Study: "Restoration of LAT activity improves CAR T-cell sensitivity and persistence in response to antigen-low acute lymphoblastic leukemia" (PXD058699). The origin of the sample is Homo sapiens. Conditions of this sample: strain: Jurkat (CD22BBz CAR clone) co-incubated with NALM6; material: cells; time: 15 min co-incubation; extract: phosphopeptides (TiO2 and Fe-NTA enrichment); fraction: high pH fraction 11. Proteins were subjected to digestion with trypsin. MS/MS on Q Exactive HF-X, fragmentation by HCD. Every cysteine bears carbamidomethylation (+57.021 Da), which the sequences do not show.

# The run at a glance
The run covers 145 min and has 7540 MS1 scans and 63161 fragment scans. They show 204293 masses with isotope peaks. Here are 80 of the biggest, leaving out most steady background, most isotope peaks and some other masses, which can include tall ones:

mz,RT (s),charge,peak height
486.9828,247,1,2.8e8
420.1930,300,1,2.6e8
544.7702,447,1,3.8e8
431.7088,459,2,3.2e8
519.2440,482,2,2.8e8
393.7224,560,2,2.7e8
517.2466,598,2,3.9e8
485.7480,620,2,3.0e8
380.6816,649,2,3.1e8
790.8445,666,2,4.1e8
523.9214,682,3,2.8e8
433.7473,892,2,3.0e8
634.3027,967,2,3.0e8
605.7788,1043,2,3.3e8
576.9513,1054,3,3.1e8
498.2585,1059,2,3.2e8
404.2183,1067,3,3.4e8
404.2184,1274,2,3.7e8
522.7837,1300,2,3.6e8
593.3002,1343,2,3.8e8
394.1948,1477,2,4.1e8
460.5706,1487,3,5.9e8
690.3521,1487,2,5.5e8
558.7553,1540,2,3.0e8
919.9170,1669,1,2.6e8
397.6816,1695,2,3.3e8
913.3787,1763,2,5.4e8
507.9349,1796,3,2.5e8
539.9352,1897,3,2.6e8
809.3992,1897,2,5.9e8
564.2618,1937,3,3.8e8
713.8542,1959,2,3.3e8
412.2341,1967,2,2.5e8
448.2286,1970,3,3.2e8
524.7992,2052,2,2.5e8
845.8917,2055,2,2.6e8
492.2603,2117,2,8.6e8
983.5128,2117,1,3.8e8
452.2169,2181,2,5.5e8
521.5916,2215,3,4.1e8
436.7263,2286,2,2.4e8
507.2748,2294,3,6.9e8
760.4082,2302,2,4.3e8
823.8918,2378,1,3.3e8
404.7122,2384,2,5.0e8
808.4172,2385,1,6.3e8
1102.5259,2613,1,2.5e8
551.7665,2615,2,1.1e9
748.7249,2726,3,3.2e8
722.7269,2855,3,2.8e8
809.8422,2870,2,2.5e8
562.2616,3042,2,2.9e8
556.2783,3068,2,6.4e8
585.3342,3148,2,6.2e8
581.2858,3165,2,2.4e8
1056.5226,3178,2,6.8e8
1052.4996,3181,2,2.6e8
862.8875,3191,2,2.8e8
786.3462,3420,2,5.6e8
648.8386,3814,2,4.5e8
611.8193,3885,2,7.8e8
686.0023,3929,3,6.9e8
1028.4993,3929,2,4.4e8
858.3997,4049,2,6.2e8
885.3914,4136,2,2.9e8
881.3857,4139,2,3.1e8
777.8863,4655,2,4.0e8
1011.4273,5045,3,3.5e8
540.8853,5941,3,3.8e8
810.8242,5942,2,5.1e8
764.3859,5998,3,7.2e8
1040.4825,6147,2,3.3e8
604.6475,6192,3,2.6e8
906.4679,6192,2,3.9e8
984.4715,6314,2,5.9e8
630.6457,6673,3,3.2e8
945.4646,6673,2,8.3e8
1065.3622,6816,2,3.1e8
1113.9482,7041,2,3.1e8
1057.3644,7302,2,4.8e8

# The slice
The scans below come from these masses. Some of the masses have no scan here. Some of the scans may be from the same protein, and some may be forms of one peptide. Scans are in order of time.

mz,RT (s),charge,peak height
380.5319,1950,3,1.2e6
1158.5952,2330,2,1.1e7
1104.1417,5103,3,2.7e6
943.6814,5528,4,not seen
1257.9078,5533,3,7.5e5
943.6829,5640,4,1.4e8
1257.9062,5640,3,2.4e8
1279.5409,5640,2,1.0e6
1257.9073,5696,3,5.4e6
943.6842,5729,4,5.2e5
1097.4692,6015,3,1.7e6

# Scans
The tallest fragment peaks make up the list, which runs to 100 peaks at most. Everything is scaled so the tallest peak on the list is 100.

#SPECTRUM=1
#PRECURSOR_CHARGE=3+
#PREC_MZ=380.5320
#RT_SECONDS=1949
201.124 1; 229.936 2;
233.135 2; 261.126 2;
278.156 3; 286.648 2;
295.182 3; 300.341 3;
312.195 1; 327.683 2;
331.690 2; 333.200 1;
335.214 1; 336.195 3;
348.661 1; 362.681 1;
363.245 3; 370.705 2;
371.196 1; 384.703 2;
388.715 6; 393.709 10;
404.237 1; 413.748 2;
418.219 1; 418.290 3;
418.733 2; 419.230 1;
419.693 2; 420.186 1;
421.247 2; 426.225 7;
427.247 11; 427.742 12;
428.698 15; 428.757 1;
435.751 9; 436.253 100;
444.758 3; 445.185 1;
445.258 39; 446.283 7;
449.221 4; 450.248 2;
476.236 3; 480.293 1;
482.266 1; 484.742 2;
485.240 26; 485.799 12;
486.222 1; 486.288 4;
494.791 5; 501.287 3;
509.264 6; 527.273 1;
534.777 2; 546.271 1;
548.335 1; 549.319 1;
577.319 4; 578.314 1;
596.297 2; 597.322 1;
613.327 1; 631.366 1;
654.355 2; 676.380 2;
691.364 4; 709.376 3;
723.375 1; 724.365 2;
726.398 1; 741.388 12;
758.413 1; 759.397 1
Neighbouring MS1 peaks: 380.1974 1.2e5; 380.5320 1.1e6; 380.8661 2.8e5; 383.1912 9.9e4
Peak assignments:
* 295.182 = y2 +NR[Label:13C(6)]
* 426.225 = y3 +M
* 527.273 = y4 +T
* 428.698 = y6²⁺ +S[Phospho]R[Label:13C(6)]
* 485.240 = y7²⁺ +I
* 534.777 = y8²⁺ +V
* 613.327 = b5
* 278.156 = y2-NH3
* 509.264 = y4-H2O
* 336.195 = y5-H2O²⁺
* 758.413 = y6-H3PO4
* 419.693 = y6-H2O²⁺
* 420.186 = y6-NH3²⁺
* 436.253 = y7-H3PO4²⁺
* 476.236 = y7-H2O²⁺
* 596.297 = b5-NH3
Sequences that fit:
1. AVIS[Phospho]R[Label:13C(6)]TMNR[Label:13C(6)] (65%)
2. AVISR[Label:13C(6)]T[Phospho]MNR[Label:13C(6)] (35%)
Positional isomers that this scan does not fully resolve.
From: SAM and SH3 domain-containing protein 3 (SASH3, O75995)

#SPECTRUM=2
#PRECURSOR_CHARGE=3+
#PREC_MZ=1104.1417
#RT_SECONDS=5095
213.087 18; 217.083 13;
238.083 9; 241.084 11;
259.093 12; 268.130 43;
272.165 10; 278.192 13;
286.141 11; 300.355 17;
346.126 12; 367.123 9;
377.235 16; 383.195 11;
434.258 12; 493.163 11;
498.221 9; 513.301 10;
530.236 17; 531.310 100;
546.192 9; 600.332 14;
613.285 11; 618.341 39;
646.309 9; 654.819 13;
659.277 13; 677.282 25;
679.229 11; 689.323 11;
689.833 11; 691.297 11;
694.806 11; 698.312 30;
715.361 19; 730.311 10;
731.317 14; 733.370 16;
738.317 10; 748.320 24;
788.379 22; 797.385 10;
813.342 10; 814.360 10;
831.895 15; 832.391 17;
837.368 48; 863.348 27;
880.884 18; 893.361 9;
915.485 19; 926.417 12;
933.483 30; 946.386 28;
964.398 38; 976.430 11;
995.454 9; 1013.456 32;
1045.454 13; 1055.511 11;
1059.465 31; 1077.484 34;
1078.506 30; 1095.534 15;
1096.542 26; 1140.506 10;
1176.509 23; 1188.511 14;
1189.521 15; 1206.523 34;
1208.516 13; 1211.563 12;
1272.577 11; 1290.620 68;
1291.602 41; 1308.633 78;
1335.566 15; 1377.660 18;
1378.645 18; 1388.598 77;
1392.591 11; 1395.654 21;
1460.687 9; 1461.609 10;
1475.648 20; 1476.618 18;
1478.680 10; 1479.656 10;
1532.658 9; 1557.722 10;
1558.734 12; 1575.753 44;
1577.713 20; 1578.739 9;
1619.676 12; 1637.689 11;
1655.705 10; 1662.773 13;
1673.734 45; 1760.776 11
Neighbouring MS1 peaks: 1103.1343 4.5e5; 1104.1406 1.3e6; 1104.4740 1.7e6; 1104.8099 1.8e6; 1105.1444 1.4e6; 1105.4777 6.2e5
Peak assignments:
* 377.235 = y3 +PEK[Label:2H(4)]
* 434.258 = y4 +G
* 531.310 = y5 +P
* 698.312 = y6 +S[Phospho]
* 813.342 = y7 +D
* 926.417 = y8 +L
* 1013.456 = y9 +S
* 1176.509 = y10 +Y
* 1388.598 = y12 +PD
* 694.806 = y12²⁺
* 1475.648 = y13 +S
* 738.317 = y13²⁺
* 1673.734 = y15 +PT
* 837.368 = y15²⁺
* 1760.776 = y16 +S
* 880.884 = y16²⁺
* 272.165 = b3 +ALS
* 677.282 = b6 +EEM[Oxidation]
* 748.320 = b7 +A
* 863.348 = b8 +D
* 964.398 = b9 +T
* 1077.484 = b10 +L
* 1206.523 = b11 +E
* 1335.566 = b12 +E
* 1392.591 = b13 +G
* 1637.689 = b16 +SAS
* 513.301 = y5-H2O
* 600.332 = y6-H3PO4
* 715.361 = y7-H3PO4
* 915.485 = y9-H3PO4
* 995.454 = y9-H2O
* 498.221 = y9-H2O²⁺
* 1290.620 = y12-H3PO4
* 1377.660 = y13-H3PO4
* 689.323 = y13-H3PO4²⁺
* 1478.680 = y14-H3PO4
* 1575.753 = y15-H3PO4
* 1655.705 = y15-H2O
* 788.379 = y15-H3PO4²⁺
* 1662.773 = y16-H3PO4
* 831.895 = y16-H3PO4²⁺
* 383.195 = b4-H2O
* 613.285 = b6-CH4SO
* 659.277 = b6-H2O
* 730.311 = b7-H2O
* 946.386 = b9-H2O
* 1059.465 = b10-H2O
* 1188.511 = b11-H2O
* 1461.609 = b14-H2O
* 1532.658 = b15-H2O
* 1619.676 = b16-H2O
* 213.087 = int PD
* 217.083 = int SE
* 241.084 = int EE-H2O
* 259.093 = int EE
* 268.130 = int SPT-H2O
* 286.141 = int SPT
* 346.126 = int SEE
* 493.163 = int SEEM[Oxidation]
* 691.297 = int PDYSLD
* 832.391 = y16-H3PO4²⁺+i
* 1189.521 = b11-H2O+i
Sequences that fit:
1. ALSEEM[Oxidation]ADTLEEGSASPTSPDYSLDS[Phospho]PGPEK[Label:2H(4)] (80%)
2. ALSEEM[Oxidation]ADTLEEGSASPTSPDYS[Phospho]LDSPGPEK[Label:2H(4)] (10%)
3. ALSEEM[Oxidation]ADTLEEGSASPTS[Phospho]PDYSLDSPGPEK[Label:2H(4)] (10%)
Positional isomers that this scan does not fully resolve.
From: SAM and SH3 domain-containing protein 3 (SASH3, O75995)

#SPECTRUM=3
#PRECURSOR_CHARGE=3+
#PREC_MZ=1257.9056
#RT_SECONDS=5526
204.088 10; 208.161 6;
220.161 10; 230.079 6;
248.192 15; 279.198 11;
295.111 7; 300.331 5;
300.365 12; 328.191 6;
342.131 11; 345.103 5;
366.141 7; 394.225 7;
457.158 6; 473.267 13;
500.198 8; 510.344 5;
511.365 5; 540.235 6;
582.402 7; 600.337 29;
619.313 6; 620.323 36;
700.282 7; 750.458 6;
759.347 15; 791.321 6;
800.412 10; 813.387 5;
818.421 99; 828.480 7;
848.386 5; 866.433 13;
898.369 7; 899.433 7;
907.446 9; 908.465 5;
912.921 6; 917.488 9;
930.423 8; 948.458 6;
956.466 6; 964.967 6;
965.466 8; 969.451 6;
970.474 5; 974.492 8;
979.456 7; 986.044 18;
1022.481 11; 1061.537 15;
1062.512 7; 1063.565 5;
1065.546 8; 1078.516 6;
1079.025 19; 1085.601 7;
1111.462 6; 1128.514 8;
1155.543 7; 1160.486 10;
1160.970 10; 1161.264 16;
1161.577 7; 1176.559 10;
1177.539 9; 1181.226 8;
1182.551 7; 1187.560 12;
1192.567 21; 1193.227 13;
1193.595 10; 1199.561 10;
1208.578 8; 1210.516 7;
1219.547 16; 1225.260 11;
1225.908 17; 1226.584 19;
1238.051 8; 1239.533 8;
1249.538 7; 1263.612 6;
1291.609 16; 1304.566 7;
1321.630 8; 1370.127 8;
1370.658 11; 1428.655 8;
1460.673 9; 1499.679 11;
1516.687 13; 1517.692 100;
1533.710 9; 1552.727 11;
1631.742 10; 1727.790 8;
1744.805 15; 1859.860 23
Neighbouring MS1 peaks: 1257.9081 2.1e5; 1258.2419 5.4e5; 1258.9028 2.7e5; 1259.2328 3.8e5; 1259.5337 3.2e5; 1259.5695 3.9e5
Peak assignments:
* 208.161 = y2 +GK[Label:2H(4)]
* 279.198 = y3 +A
* 394.225 = y4 +D
* 620.323 = y6 +PE
* 818.421 = y8 +PT
* 917.488 = y9 +V
* 974.492 = y10 +G
* 1061.537 = y11 +S
* 1176.559 = y12 +D
* 1291.609 = y13 +D
* 1517.692 = y15 +PE
* 759.347 = y15²⁺
* 1744.805 = y17 +NI
* 1859.860 = y18 +D
* 930.423 = y18²⁺
* 1370.127 = y25²⁺
* 1552.727 = y28²⁺ +VVS[Phospho]
* 220.161 = b2 +SK[Label:2H(4)]
* 866.433 = b8
* 899.433 = b15²⁺
* 800.412 = y8-H2O
* 1499.679 = y15-H2O
* 1727.790 = y17-NH3
* 473.267 = b5-H3PO4
* 965.466 = b17-H3PO4²⁺
* 1022.481 = b18-H3PO4²⁺
* 1079.025 = b19-H3PO4²⁺
* 1428.655 = b26-H3PO4²⁺
* 1225.260 = precursor-H3PO4³⁺
* 230.079 = int DN
* 342.131 = int PED
* 345.103 = int DDN
* 366.141 = int VVS[Phospho]
* 457.158 = int PEDD
Sequences that fit:
1. SK[Label:2H(4)]PSS[Phospho]PVVS[Phospho]EK[Label:2H(4)]EFNLDDNIPEDDSGVPTPEDAGK[Label:2H(4)] (75%)
2. SK[Label:2H(4)]PS[Phospho]SPVVS[Phospho]EK[Label:2H(4)]EFNLDDNIPEDDSGVPTPEDAGK[Label:2H(4)] (25%)
Positional isomers that this scan does not fully resolve.
From: SAM and SH3 domain-containing protein 3 (SASH3, O75995)

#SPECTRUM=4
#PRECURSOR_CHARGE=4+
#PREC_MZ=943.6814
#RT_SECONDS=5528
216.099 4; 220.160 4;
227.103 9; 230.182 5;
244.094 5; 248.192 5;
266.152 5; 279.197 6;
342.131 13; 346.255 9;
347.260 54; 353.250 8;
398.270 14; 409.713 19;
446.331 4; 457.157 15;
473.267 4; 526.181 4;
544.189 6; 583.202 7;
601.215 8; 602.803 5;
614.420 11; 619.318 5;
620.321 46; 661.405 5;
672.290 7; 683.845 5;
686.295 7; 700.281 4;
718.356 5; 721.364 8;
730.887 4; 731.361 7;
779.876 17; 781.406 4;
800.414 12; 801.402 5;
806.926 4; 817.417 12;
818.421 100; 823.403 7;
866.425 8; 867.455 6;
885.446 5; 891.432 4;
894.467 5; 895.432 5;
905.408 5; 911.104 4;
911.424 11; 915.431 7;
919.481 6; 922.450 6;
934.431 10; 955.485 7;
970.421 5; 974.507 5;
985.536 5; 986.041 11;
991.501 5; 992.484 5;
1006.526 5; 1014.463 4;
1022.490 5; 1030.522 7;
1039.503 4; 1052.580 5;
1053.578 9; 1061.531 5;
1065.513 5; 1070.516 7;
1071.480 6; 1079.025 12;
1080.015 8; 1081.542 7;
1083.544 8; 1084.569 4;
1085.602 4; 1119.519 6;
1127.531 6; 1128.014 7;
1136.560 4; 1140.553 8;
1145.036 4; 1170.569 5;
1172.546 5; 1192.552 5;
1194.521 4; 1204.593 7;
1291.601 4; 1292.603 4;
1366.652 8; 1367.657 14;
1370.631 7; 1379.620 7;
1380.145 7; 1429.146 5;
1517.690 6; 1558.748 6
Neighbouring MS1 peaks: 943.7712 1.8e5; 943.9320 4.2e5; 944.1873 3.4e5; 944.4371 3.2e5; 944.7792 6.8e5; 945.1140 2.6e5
Peak assignments:
* 279.197 = y3 +AGK[Label:2H(4)]
* 620.321 = y6 +PED
* 721.364 = y7 +T
* 818.421 = y8 +P
* 409.713 = y8²⁺
* 974.507 = y10 +GV
* 1061.531 = y11 +S
* 1291.601 = y13 +DD
* 1517.690 = y15 +PE
* 220.160 = b2 +SK[Label:2H(4)]
* 866.425 = b8
* 1014.463 = b17²⁺
* 1071.480 = b18²⁺ +N
* 1128.014 = b19²⁺ +I
* 800.414 = y8-H2O
* 801.402 = y8-NH3
* 473.267 = b5-H3PO4
* 1022.490 = b18-H3PO4²⁺
* 1079.025 = b19-H3PO4²⁺
* 1127.531 = b20-H3PO4²⁺
* 244.094 = int DAG
* 342.131 = int PED
* 457.157 = int PEDD
* 544.189 = int PEDDS
* 601.215 = int PEDDSG
* 1292.603 = y13+i
Sequences that fit:
1. SK[Label:2H(4)]PSS[Phospho]PVVS[Phospho]EK[Label:2H(4)]EFNLDDNIPEDDSGVPTPEDAGK[Label:2H(4)] (55%)
2. SK[Label:2H(4)]PS[Phospho]SPVVS[Phospho]EK[Label:2H(4)]EFNLDDNIPEDDSGVPTPEDAGK[Label:2H(4)] (25%)
Positional isomers that this scan does not fully resolve.
From: SAM and SH3 domain-containing protein 3 (SASH3, O75995), if the peptide is right

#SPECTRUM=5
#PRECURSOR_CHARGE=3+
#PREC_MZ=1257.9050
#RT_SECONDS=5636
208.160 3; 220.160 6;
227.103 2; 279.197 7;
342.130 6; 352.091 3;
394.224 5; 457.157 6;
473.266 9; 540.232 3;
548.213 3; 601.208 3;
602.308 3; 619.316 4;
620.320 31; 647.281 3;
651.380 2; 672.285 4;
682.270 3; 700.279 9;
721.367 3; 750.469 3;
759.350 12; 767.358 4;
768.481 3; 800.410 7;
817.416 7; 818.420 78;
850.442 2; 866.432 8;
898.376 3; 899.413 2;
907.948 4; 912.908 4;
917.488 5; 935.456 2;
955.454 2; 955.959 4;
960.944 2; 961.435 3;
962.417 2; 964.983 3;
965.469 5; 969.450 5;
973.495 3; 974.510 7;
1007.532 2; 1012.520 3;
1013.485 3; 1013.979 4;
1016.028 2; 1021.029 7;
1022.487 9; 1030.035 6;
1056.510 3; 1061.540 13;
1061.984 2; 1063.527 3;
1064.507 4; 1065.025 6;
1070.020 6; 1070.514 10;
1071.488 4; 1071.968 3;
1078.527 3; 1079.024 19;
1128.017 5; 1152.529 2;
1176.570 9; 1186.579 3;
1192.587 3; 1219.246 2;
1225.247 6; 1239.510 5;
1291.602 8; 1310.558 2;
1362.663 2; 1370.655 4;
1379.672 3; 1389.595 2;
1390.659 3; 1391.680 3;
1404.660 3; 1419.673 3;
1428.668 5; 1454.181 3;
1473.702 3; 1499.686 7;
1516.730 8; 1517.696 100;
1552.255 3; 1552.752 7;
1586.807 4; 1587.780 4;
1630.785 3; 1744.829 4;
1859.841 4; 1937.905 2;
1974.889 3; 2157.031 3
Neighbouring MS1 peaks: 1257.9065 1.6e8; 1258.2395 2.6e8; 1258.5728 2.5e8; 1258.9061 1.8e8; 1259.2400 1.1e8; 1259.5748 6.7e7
Peak assignments:
* 208.160 = y2 +GK[Label:2H(4)]
* 279.197 = y3 +A
* 394.224 = y4 +D
* 620.320 = y6 +PE
* 721.367 = y7 +T
* 818.420 = y8 +P
* 917.488 = y9 +V
* 974.510 = y10 +G
* 1061.540 = y11 +S
* 1176.570 = y12 +D
* 1291.602 = y13 +D
* 1517.696 = y15 +PE
* 759.350 = y15²⁺
* 1630.785 = y16 +I
* 1744.829 = y17 +N
* 1859.841 = y18 +D
* 1974.889 = y19 +D
* 220.160 = b2 +SK[Label:2H(4)]
* 767.358 = b7
* 866.432 = b8 +V
* 899.413 = b15²⁺
* 1128.017 = b19²⁺
* 602.308 = y6-H2O
* 800.410 = y8-H2O
* 1499.686 = y15-H2O
* 1404.660 = y26-H3PO4²⁺
* 1454.181 = y27-H3PO4²⁺
* 1552.255 = y29-H3PO4²⁺
* 473.266 = b5-H3PO4
* 935.456 = b9-H3PO4
* 1064.507 = b10-H3PO4
* 850.442 = b15-H3PO4²⁺
* 907.948 = b16-H3PO4²⁺
* 965.469 = b17-H3PO4²⁺
* 1022.487 = b18-H3PO4²⁺
* 2157.031 = b19-H3PO4
* 1079.024 = b19-H3PO4²⁺
* 1428.668 = b26-H3PO4²⁺
* 1225.247 = precursor-H3PO4³⁺
* 227.103 = int PE
* 342.130 = int PED
* 352.091 = int PSS[Phospho]
* 457.157 = int PEDD
* 540.232 = int PTPED
* 548.213 = int PSS[Phospho]PV
* 601.208 = int PEDDSG
* 647.281 = int PSS[Phospho]PVV
* 1552.752 = y29-H3PO4²⁺+i
Sequences that fit:
1. SK[Label:2H(4)]PSS[Phospho]PVVS[Phospho]EK[Label:2H(4)]EFNLDDNIPEDDSGVPTPEDAGK[Label:2H(4)] (75%)
2. SK[Label:2H(4)]PS[Phospho]SPVVS[Phospho]EK[Label:2H(4)]EFNLDDNIPEDDSGVPTPEDAGK[Label:2H(4)] (20%)
Positional isomers that this scan does not fully resolve.
From: SAM and SH3 domain-containing protein 3 (SASH3, O75995)

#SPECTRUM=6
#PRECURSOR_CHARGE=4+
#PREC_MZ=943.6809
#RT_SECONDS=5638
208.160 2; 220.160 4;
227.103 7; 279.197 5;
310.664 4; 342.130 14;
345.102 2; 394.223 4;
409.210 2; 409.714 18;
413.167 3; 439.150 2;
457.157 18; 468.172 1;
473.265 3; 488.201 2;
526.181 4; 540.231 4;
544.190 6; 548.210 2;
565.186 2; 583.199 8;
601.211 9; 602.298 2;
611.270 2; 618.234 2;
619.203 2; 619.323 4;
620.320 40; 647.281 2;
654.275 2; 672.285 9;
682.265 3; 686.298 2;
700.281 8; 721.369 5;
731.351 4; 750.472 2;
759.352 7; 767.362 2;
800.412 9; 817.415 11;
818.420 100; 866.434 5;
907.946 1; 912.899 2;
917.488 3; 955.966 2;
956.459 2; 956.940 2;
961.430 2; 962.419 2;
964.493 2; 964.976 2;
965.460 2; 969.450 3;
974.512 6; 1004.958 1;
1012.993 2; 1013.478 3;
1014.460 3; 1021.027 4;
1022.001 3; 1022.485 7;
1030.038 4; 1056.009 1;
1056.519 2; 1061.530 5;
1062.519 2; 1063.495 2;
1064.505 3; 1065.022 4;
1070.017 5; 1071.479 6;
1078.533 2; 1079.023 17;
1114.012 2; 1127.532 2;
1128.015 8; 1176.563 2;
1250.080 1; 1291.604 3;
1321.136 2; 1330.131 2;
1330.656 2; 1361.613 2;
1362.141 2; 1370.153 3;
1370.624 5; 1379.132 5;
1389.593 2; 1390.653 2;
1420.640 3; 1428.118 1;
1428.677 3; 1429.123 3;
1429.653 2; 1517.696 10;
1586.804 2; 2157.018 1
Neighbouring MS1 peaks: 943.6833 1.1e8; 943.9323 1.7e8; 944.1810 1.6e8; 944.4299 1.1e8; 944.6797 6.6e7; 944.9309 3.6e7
Peak assignments:
* 208.160 = y2 +GK[Label:2H(4)]
* 279.197 = y3 +A
* 394.223 = y4 +D
* 620.320 = y6 +PE
* 310.664 = y6²⁺
* 721.369 = y7 +T
* 818.420 = y8 +P
* 409.714 = y8²⁺
* 917.488 = y9 +V
* 974.512 = y10 +G
* 1176.563 = y12 +DS
* 1291.604 = y13 +D
* 1420.640 = y14 +E
* 1517.696 = y15 +P
* 759.352 = y15²⁺
* 1370.153 = y25²⁺
* 220.160 = b2 +SK[Label:2H(4)]
* 767.362 = b7
* 866.434 = b8 +V
* 956.940 = b16²⁺
* 1071.479 = b18²⁺ +DN
* 1128.015 = b19²⁺ +I
* 1428.118 = b25²⁺
* 800.412 = y8-H2O
* 473.265 = b5-H3PO4
* 1064.505 = b10-H3PO4
* 907.946 = b16-H3PO4²⁺
* 965.460 = b17-H3PO4²⁺
* 1022.485 = b18-H3PO4²⁺
* 1079.023 = b19-H3PO4²⁺
* 1379.132 = b25-H3PO4²⁺
* 227.103 = int PE
* 342.130 = int PED
* 345.102 = int DDN
* 413.167 = int PEDA
* 457.157 = int PEDD
* 540.231 = int PTPED
* 544.190 = int PEDDS
* 548.210 = int PSS[Phospho]PV
* 601.211 = int PEDDSG
* 611.270 = int PTPEDA
* 647.281 = int PSS[Phospho]PVV
Sequences that fit:
1. SK[Label:2H(4)]PSS[Phospho]PVVS[Phospho]EK[Label:2H(4)]EFNLDDNIPEDDSGVPTPEDAGK[Label:2H(4)] (70%)
2. SK[Label:2H(4)]PS[Phospho]SPVVS[Phospho]EK[Label:2H(4)]EFNLDDNIPEDDSGVPTPEDAGK[Label:2H(4)] (25%)
Positional isomers that this scan does not fully resolve.
From: SAM and SH3 domain-containing protein 3 (SASH3, O75995)

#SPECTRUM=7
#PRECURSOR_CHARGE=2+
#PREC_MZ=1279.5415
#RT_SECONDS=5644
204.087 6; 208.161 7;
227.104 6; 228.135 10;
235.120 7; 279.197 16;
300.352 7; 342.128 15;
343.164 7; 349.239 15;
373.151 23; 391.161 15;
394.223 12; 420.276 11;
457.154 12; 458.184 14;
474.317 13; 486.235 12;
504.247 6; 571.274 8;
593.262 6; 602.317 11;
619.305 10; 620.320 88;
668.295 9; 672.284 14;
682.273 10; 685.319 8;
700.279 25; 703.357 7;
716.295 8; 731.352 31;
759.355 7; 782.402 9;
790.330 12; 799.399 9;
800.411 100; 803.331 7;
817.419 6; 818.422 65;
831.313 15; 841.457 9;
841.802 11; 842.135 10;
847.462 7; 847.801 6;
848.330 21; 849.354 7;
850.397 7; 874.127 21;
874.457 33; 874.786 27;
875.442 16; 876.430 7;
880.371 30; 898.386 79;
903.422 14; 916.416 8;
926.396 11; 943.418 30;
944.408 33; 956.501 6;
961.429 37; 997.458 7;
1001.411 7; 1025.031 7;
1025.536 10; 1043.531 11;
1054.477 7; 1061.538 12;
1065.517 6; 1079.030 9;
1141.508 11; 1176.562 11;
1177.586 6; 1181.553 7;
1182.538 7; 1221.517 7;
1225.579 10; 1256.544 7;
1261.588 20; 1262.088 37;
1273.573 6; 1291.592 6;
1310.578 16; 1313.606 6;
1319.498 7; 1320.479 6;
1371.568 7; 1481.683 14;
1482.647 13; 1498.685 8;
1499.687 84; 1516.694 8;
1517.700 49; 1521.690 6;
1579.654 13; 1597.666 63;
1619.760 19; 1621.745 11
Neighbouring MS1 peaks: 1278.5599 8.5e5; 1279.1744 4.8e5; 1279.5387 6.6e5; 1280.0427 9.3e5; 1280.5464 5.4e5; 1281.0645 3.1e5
Peak assignments:
* 208.161 = y2 +GK[Label:2H(4)]
* 279.197 = y3 +A
* 394.223 = y4 +D
* 620.320 = y6 +PE
* 898.386 = y8 +PT[Phospho]
* 997.458 = y9 +V
* 1054.477 = y10 +G
* 1141.508 = y11 +S
* 1256.544 = y12 +D
* 1371.568 = y13 +D
* 1597.666 = y15 +PE
* 391.161 = b3 +EFN
* 504.247 = b4 +L
* 961.429 = b8
* 602.317 = y6-H2O
* 703.357 = y7-H3PO4
* 800.411 = y8-H3PO4
* 880.371 = y8-H2O
* 956.501 = y10-H3PO4
* 1043.531 = y11-H3PO4
* 1273.573 = y13-H3PO4
* 1499.687 = y15-H3PO4
* 1579.654 = y15-H2O
* 790.330 = y15-H2O²⁺
* 373.151 = b3-H2O
* 486.235 = b4-H2O
* 716.295 = b6-H2O
* 831.313 = b7-NH3
* 943.418 = b8-H2O
* 944.408 = b8-NH3
* 227.104 = int PE
* 228.135 = int NL
* 342.128 = int PED
* 343.164 = int NLD
* 457.154 = int PEDD
Sequences that fit:
1. EFNLDDNIPEDDSGVPT[Phospho]PEDAGK[Label:2H(4)] (99%)
From: SAM and SH3 domain-containing protein 3 (SASH3, O75995)

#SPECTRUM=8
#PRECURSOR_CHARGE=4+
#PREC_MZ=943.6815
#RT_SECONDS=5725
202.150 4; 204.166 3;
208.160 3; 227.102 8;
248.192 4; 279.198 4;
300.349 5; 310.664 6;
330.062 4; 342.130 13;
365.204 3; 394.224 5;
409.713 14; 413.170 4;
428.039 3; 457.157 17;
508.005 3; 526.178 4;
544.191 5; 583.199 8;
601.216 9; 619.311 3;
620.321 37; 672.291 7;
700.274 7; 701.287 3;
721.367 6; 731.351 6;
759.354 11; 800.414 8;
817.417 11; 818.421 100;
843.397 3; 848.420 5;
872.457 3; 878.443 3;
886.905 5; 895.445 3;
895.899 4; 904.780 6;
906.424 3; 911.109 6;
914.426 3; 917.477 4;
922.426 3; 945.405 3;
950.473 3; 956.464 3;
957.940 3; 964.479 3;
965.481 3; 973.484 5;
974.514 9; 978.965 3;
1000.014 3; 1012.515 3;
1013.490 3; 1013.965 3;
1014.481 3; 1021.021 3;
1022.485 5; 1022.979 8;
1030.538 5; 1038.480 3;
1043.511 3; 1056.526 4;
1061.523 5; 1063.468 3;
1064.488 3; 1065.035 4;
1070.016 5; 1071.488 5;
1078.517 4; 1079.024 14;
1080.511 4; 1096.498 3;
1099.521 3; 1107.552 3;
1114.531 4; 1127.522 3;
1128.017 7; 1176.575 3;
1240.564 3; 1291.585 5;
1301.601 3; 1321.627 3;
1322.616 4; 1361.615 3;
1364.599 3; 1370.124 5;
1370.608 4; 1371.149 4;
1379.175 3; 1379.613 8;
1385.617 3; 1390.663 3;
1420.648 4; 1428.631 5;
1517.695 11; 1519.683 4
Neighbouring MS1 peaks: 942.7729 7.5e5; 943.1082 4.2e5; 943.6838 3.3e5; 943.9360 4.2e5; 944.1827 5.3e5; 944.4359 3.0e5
Relative to scan 7, this peptide measures about 1213.63 Da heavier. Recurring here: that scan's y2, y3, y4 and y6.
Peak assignments:
* 208.160 = y2 +GK[Label:2H(4)]
* 279.198 = y3 +A
* 394.224 = y4 +D
* 620.321 = y6 +PE
* 310.664 = y6²⁺
* 721.367 = y7 +T
* 818.421 = y8 +P
* 409.713 = y8²⁺
* 917.477 = y9 +V
* 974.514 = y10 +G
* 1061.523 = y11 +S
* 1176.575 = y12 +D
* 1291.585 = y13 +D
* 1420.648 = y14 +E
* 1517.695 = y15 +P
* 759.354 = y15²⁺
* 1370.124 = y25²⁺
* 1071.488 = b18²⁺
* 1128.017 = b19²⁺ +I
* 800.414 = y8-H2O
* 1043.511 = y11-H2O
* 1361.615 = y25-NH3²⁺
* 202.150 = b2-H3PO4
* 848.420 = b8-H3PO4
* 1064.488 = b10-H3PO4
* 1022.485 = b18-H3PO4²⁺
* 1079.024 = b19-H3PO4²⁺
* 1428.631 = b26-H3PO4²⁺
* 227.102 = int PE
* 342.130 = int PED
* 413.170 = int PEDA
* 457.157 = int PEDD
* 544.191 = int PEDDS
* 601.216 = int PEDDSG
* 1022.979 = b18-H3PO4²⁺+i
Sequences that fit:
1. S[Phospho]K[Label:2H(4)]PSS[Phospho]PVVSEK[Label:2H(4)]EFNLDDNIPEDDSGVPTPEDAGK[Label:2H(4)] (65%)
2. S[Phospho]K[Label:2H(4)]PS[Phospho]SPVVSEK[Label:2H(4)]EFNLDDNIPEDDSGVPTPEDAGK[Label:2H(4)] (15%)
3. SK[Label:2H(4)]PS[Phospho]S[Phospho]PVVSEK[Label:2H(4)]EFNLDDNIPEDDSGVPTPEDAGK[Label:2H(4)] (10%)
Positional isomers that this scan does not fully resolve.
From: SAM and SH3 domain-containing protein 3 (SASH3, O75995)

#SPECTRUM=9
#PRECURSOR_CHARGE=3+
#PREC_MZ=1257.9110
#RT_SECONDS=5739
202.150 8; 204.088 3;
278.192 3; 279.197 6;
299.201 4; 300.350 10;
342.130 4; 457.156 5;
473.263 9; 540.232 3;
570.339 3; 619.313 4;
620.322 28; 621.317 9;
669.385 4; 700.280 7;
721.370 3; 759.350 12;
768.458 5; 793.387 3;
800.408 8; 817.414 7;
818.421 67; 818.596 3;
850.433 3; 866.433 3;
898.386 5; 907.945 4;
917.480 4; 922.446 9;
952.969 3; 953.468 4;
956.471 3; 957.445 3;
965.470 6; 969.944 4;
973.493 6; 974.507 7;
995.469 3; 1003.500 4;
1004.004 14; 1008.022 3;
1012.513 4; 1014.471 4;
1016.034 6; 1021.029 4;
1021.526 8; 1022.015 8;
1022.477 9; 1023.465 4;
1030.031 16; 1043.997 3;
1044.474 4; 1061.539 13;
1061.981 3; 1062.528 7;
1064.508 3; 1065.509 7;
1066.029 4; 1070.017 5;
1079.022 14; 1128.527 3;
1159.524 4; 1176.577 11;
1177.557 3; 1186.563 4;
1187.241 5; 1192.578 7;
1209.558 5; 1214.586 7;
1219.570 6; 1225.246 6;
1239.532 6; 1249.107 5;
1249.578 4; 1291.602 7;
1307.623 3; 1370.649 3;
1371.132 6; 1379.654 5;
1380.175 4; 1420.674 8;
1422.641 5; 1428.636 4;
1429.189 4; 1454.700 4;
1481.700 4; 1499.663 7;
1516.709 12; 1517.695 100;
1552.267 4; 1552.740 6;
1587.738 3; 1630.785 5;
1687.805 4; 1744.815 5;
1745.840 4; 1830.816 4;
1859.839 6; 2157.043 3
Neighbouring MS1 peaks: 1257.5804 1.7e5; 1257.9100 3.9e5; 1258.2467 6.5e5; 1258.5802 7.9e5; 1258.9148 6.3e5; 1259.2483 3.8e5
Peak assignments:
* 279.197 = y3 +AGK[Label:2H(4)]
* 620.322 = y6 +PED
* 721.370 = y7 +T
* 818.421 = y8 +P
* 917.480 = y9 +V
* 974.507 = y10 +G
* 1061.539 = y11 +S
* 1176.577 = y12 +D
* 1291.602 = y13 +D
* 1517.695 = y15 +PE
* 759.350 = y15²⁺
* 1630.785 = y16 +I
* 1744.815 = y17 +N
* 1859.839 = y18 +D
* 1044.474 = y20²⁺ +LD
* 866.433 = b8
* 800.408 = y8-H2O
* 1159.524 = y12-NH3
* 1499.663 = y15-H2O
* 1552.267 = y29-H3PO4²⁺
* 1687.805 = y32-H3PO4²⁺
* 202.150 = b2-H3PO4
* 299.201 = b3-H3PO4
* 473.263 = b5-H3PO4
* 669.385 = b7-H3PO4
* 768.458 = b8-H3PO4
* 1064.508 = b10-H3PO4
* 850.433 = b15-H3PO4²⁺
* 907.945 = b16-H3PO4²⁺
* 965.470 = b17-H3PO4²⁺
* 1022.477 = b18-H3PO4²⁺
* 2157.043 = b19-H3PO4
* 1079.022 = b19-H3PO4²⁺
* 1249.578 = b22-H3PO4²⁺
* 1428.636 = b26-H3PO4²⁺
* 1225.246 = precursor-H3PO4³⁺
* 342.130 = int PED
* 457.156 = int PEDD
* 540.232 = int PTPED
Sequences that fit:
1. S[Phospho]K[Label:2H(4)]PSSPVVS[Phospho]EK[Label:2H(4)]EFNLDDNIPEDDSGVPTPEDAGK[Label:2H(4)] (85%)
2. SK[Label:2H(4)]PSS[Phospho]PVVS[Phospho]EK[Label:2H(4)]EFNLDDNIPEDDSGVPTPEDAGK[Label:2H(4)] (10%)
Positional isomers that this scan does not fully resolve.
From: SAM and SH3 domain-containing protein 3 (SASH3, O75995)

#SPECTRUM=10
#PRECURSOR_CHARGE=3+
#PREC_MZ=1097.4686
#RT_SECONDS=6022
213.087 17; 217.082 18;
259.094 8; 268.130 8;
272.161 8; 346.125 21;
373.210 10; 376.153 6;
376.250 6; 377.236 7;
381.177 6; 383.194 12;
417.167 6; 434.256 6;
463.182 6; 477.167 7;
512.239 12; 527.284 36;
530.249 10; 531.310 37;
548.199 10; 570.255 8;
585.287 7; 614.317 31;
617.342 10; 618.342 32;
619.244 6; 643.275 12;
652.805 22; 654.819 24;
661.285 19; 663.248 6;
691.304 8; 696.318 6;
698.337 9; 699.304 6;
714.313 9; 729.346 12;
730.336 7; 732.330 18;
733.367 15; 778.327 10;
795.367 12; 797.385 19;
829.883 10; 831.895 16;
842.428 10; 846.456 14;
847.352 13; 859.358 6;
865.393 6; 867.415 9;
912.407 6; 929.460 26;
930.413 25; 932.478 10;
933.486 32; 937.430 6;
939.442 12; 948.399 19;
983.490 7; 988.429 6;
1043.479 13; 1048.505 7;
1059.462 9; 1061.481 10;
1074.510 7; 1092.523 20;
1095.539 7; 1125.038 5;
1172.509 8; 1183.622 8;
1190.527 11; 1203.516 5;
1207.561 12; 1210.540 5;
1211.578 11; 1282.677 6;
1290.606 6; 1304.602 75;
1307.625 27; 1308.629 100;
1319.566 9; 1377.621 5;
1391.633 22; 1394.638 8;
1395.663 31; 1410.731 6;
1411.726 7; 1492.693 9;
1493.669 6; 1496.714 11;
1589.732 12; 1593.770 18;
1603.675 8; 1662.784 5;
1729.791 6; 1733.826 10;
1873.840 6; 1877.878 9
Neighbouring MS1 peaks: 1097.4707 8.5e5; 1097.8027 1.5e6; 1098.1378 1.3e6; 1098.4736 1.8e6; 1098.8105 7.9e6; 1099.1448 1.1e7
Peak assignments:
* 373.210 = y3 +PEK
* 527.284 = y5 +PG
* 614.317 = y6 +S
* 729.346 = y7 +D
* 842.428 = y8 +L
* 929.460 = y9 +S
* 1092.523 = y10 +Y
* 1207.561 = y11 +D
* 1304.602 = y12 +P
* 652.805 = y12²⁺
* 1391.633 = y13 +S
* 696.318 = y13²⁺
* 1492.693 = y14 +T
* 1589.732 = y15 +P
* 795.367 = y15²⁺
* 272.161 = b3 +ALS
* 530.249 = b5 +EE
* 661.285 = b6 +M
* 732.330 = b7 +A
* 847.352 = b8 +D
* 948.399 = b9 +T
* 1061.481 = b10 +L
* 1190.527 = b11 +E
* 1319.566 = b12 +E
* 1074.510 = y10-H2O
* 829.883 = y16-H3PO4²⁺
* 1729.791 = y17-H3PO4
* 865.393 = y17-H3PO4²⁺
* 1873.840 = y19-H3PO4
* 937.430 = y19-H3PO4²⁺
* 383.194 = b4-H2O
* 512.239 = b5-H2O
* 643.275 = b6-H2O
* 714.313 = b7-H2O
* 1043.479 = b10-H2O
* 1172.509 = b11-H2O
* 1603.675 = b16-H3PO4
* 213.087 = int PD
* 217.082 = int SE
* 259.094 = int EE
* 346.125 = int SEE
* 376.153 = int PDY
* 381.177 = int PGPE
* 463.182 = int SPDY
* 477.167 = int SEEM
Sequences that fit:
1. ALSEEMADTLEEGSAS[Phospho]PTSPDYSLDSPGPEK (95%)
From: SAM and SH3 domain-containing protein 3 (SASH3, O75995)

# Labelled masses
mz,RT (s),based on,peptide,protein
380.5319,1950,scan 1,AVIS[Phospho]R[Label:13C(6)]TMNR[Label:13C(6)] (site uncertain),SASH3
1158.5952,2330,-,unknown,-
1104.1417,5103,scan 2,ALSEEM[Oxidation]ADTLEEGSASPTSPDYSLDS[Phospho]PGPEK[Label:2H(4)] (site uncertain),SASH3
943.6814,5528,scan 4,SK[Label:2H(4)]PSS[Phospho]PVVS[Phospho]EK[Label:2H(4)]EFNLDDNIPEDDSGVPTPEDAGK[Label:2H(4)] (uncertain),"SASH3, if the peptide is right"
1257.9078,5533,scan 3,SK[Label:2H(4)]PSS[Phospho]PVVS[Phospho]EK[Label:2H(4)]EFNLDDNIPEDDSGVPTPEDAGK[Label:2H(4)] (site uncertain),SASH3
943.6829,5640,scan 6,SK[Label:2H(4)]PSS[Phospho]PVVS[Phospho]EK[Label:2H(4)]EFNLDDNIPEDDSGVPTPEDAGK[Label:2H(4)] (site uncertain),SASH3
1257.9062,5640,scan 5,SK[Label:2H(4)]PSS[Phospho]PVVS[Phospho]EK[Label:2H(4)]EFNLDDNIPEDDSGVPTPEDAGK[Label:2H(4)] (site uncertain),SASH3
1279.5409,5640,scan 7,EFNLDDNIPEDDSGVPT[Phospho]PEDAGK[Label:2H(4)],SASH3
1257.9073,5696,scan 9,S[Phospho]K[Label:2H(4)]PSSPVVS[Phospho]EK[Label:2H(4)]EFNLDDNIPEDDSGVPTPEDAGK[Label:2H(4)] (site uncertain),SASH3
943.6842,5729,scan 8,S[Phospho]K[Label:2H(4)]PSS[Phospho]PVVSEK[Label:2H(4)]EFNLDDNIPEDDSGVPTPEDAGK[Label:2H(4)] (site uncertain),SASH3
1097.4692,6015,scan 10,ALSEEMADTLEEGSAS[Phospho]PTSPDYSLDSPGPEK,SASH3

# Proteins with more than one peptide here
- Scans 1, 2, 3, 5, 6, 7, 8, 9 and 10: 4 peptides of SAM and SH3 domain-containing protein 3 (SASH3, O75995). These scans cover residues 34-67, 78-86 and 95-125 of its 380 residues. Scan 4 may belong here too.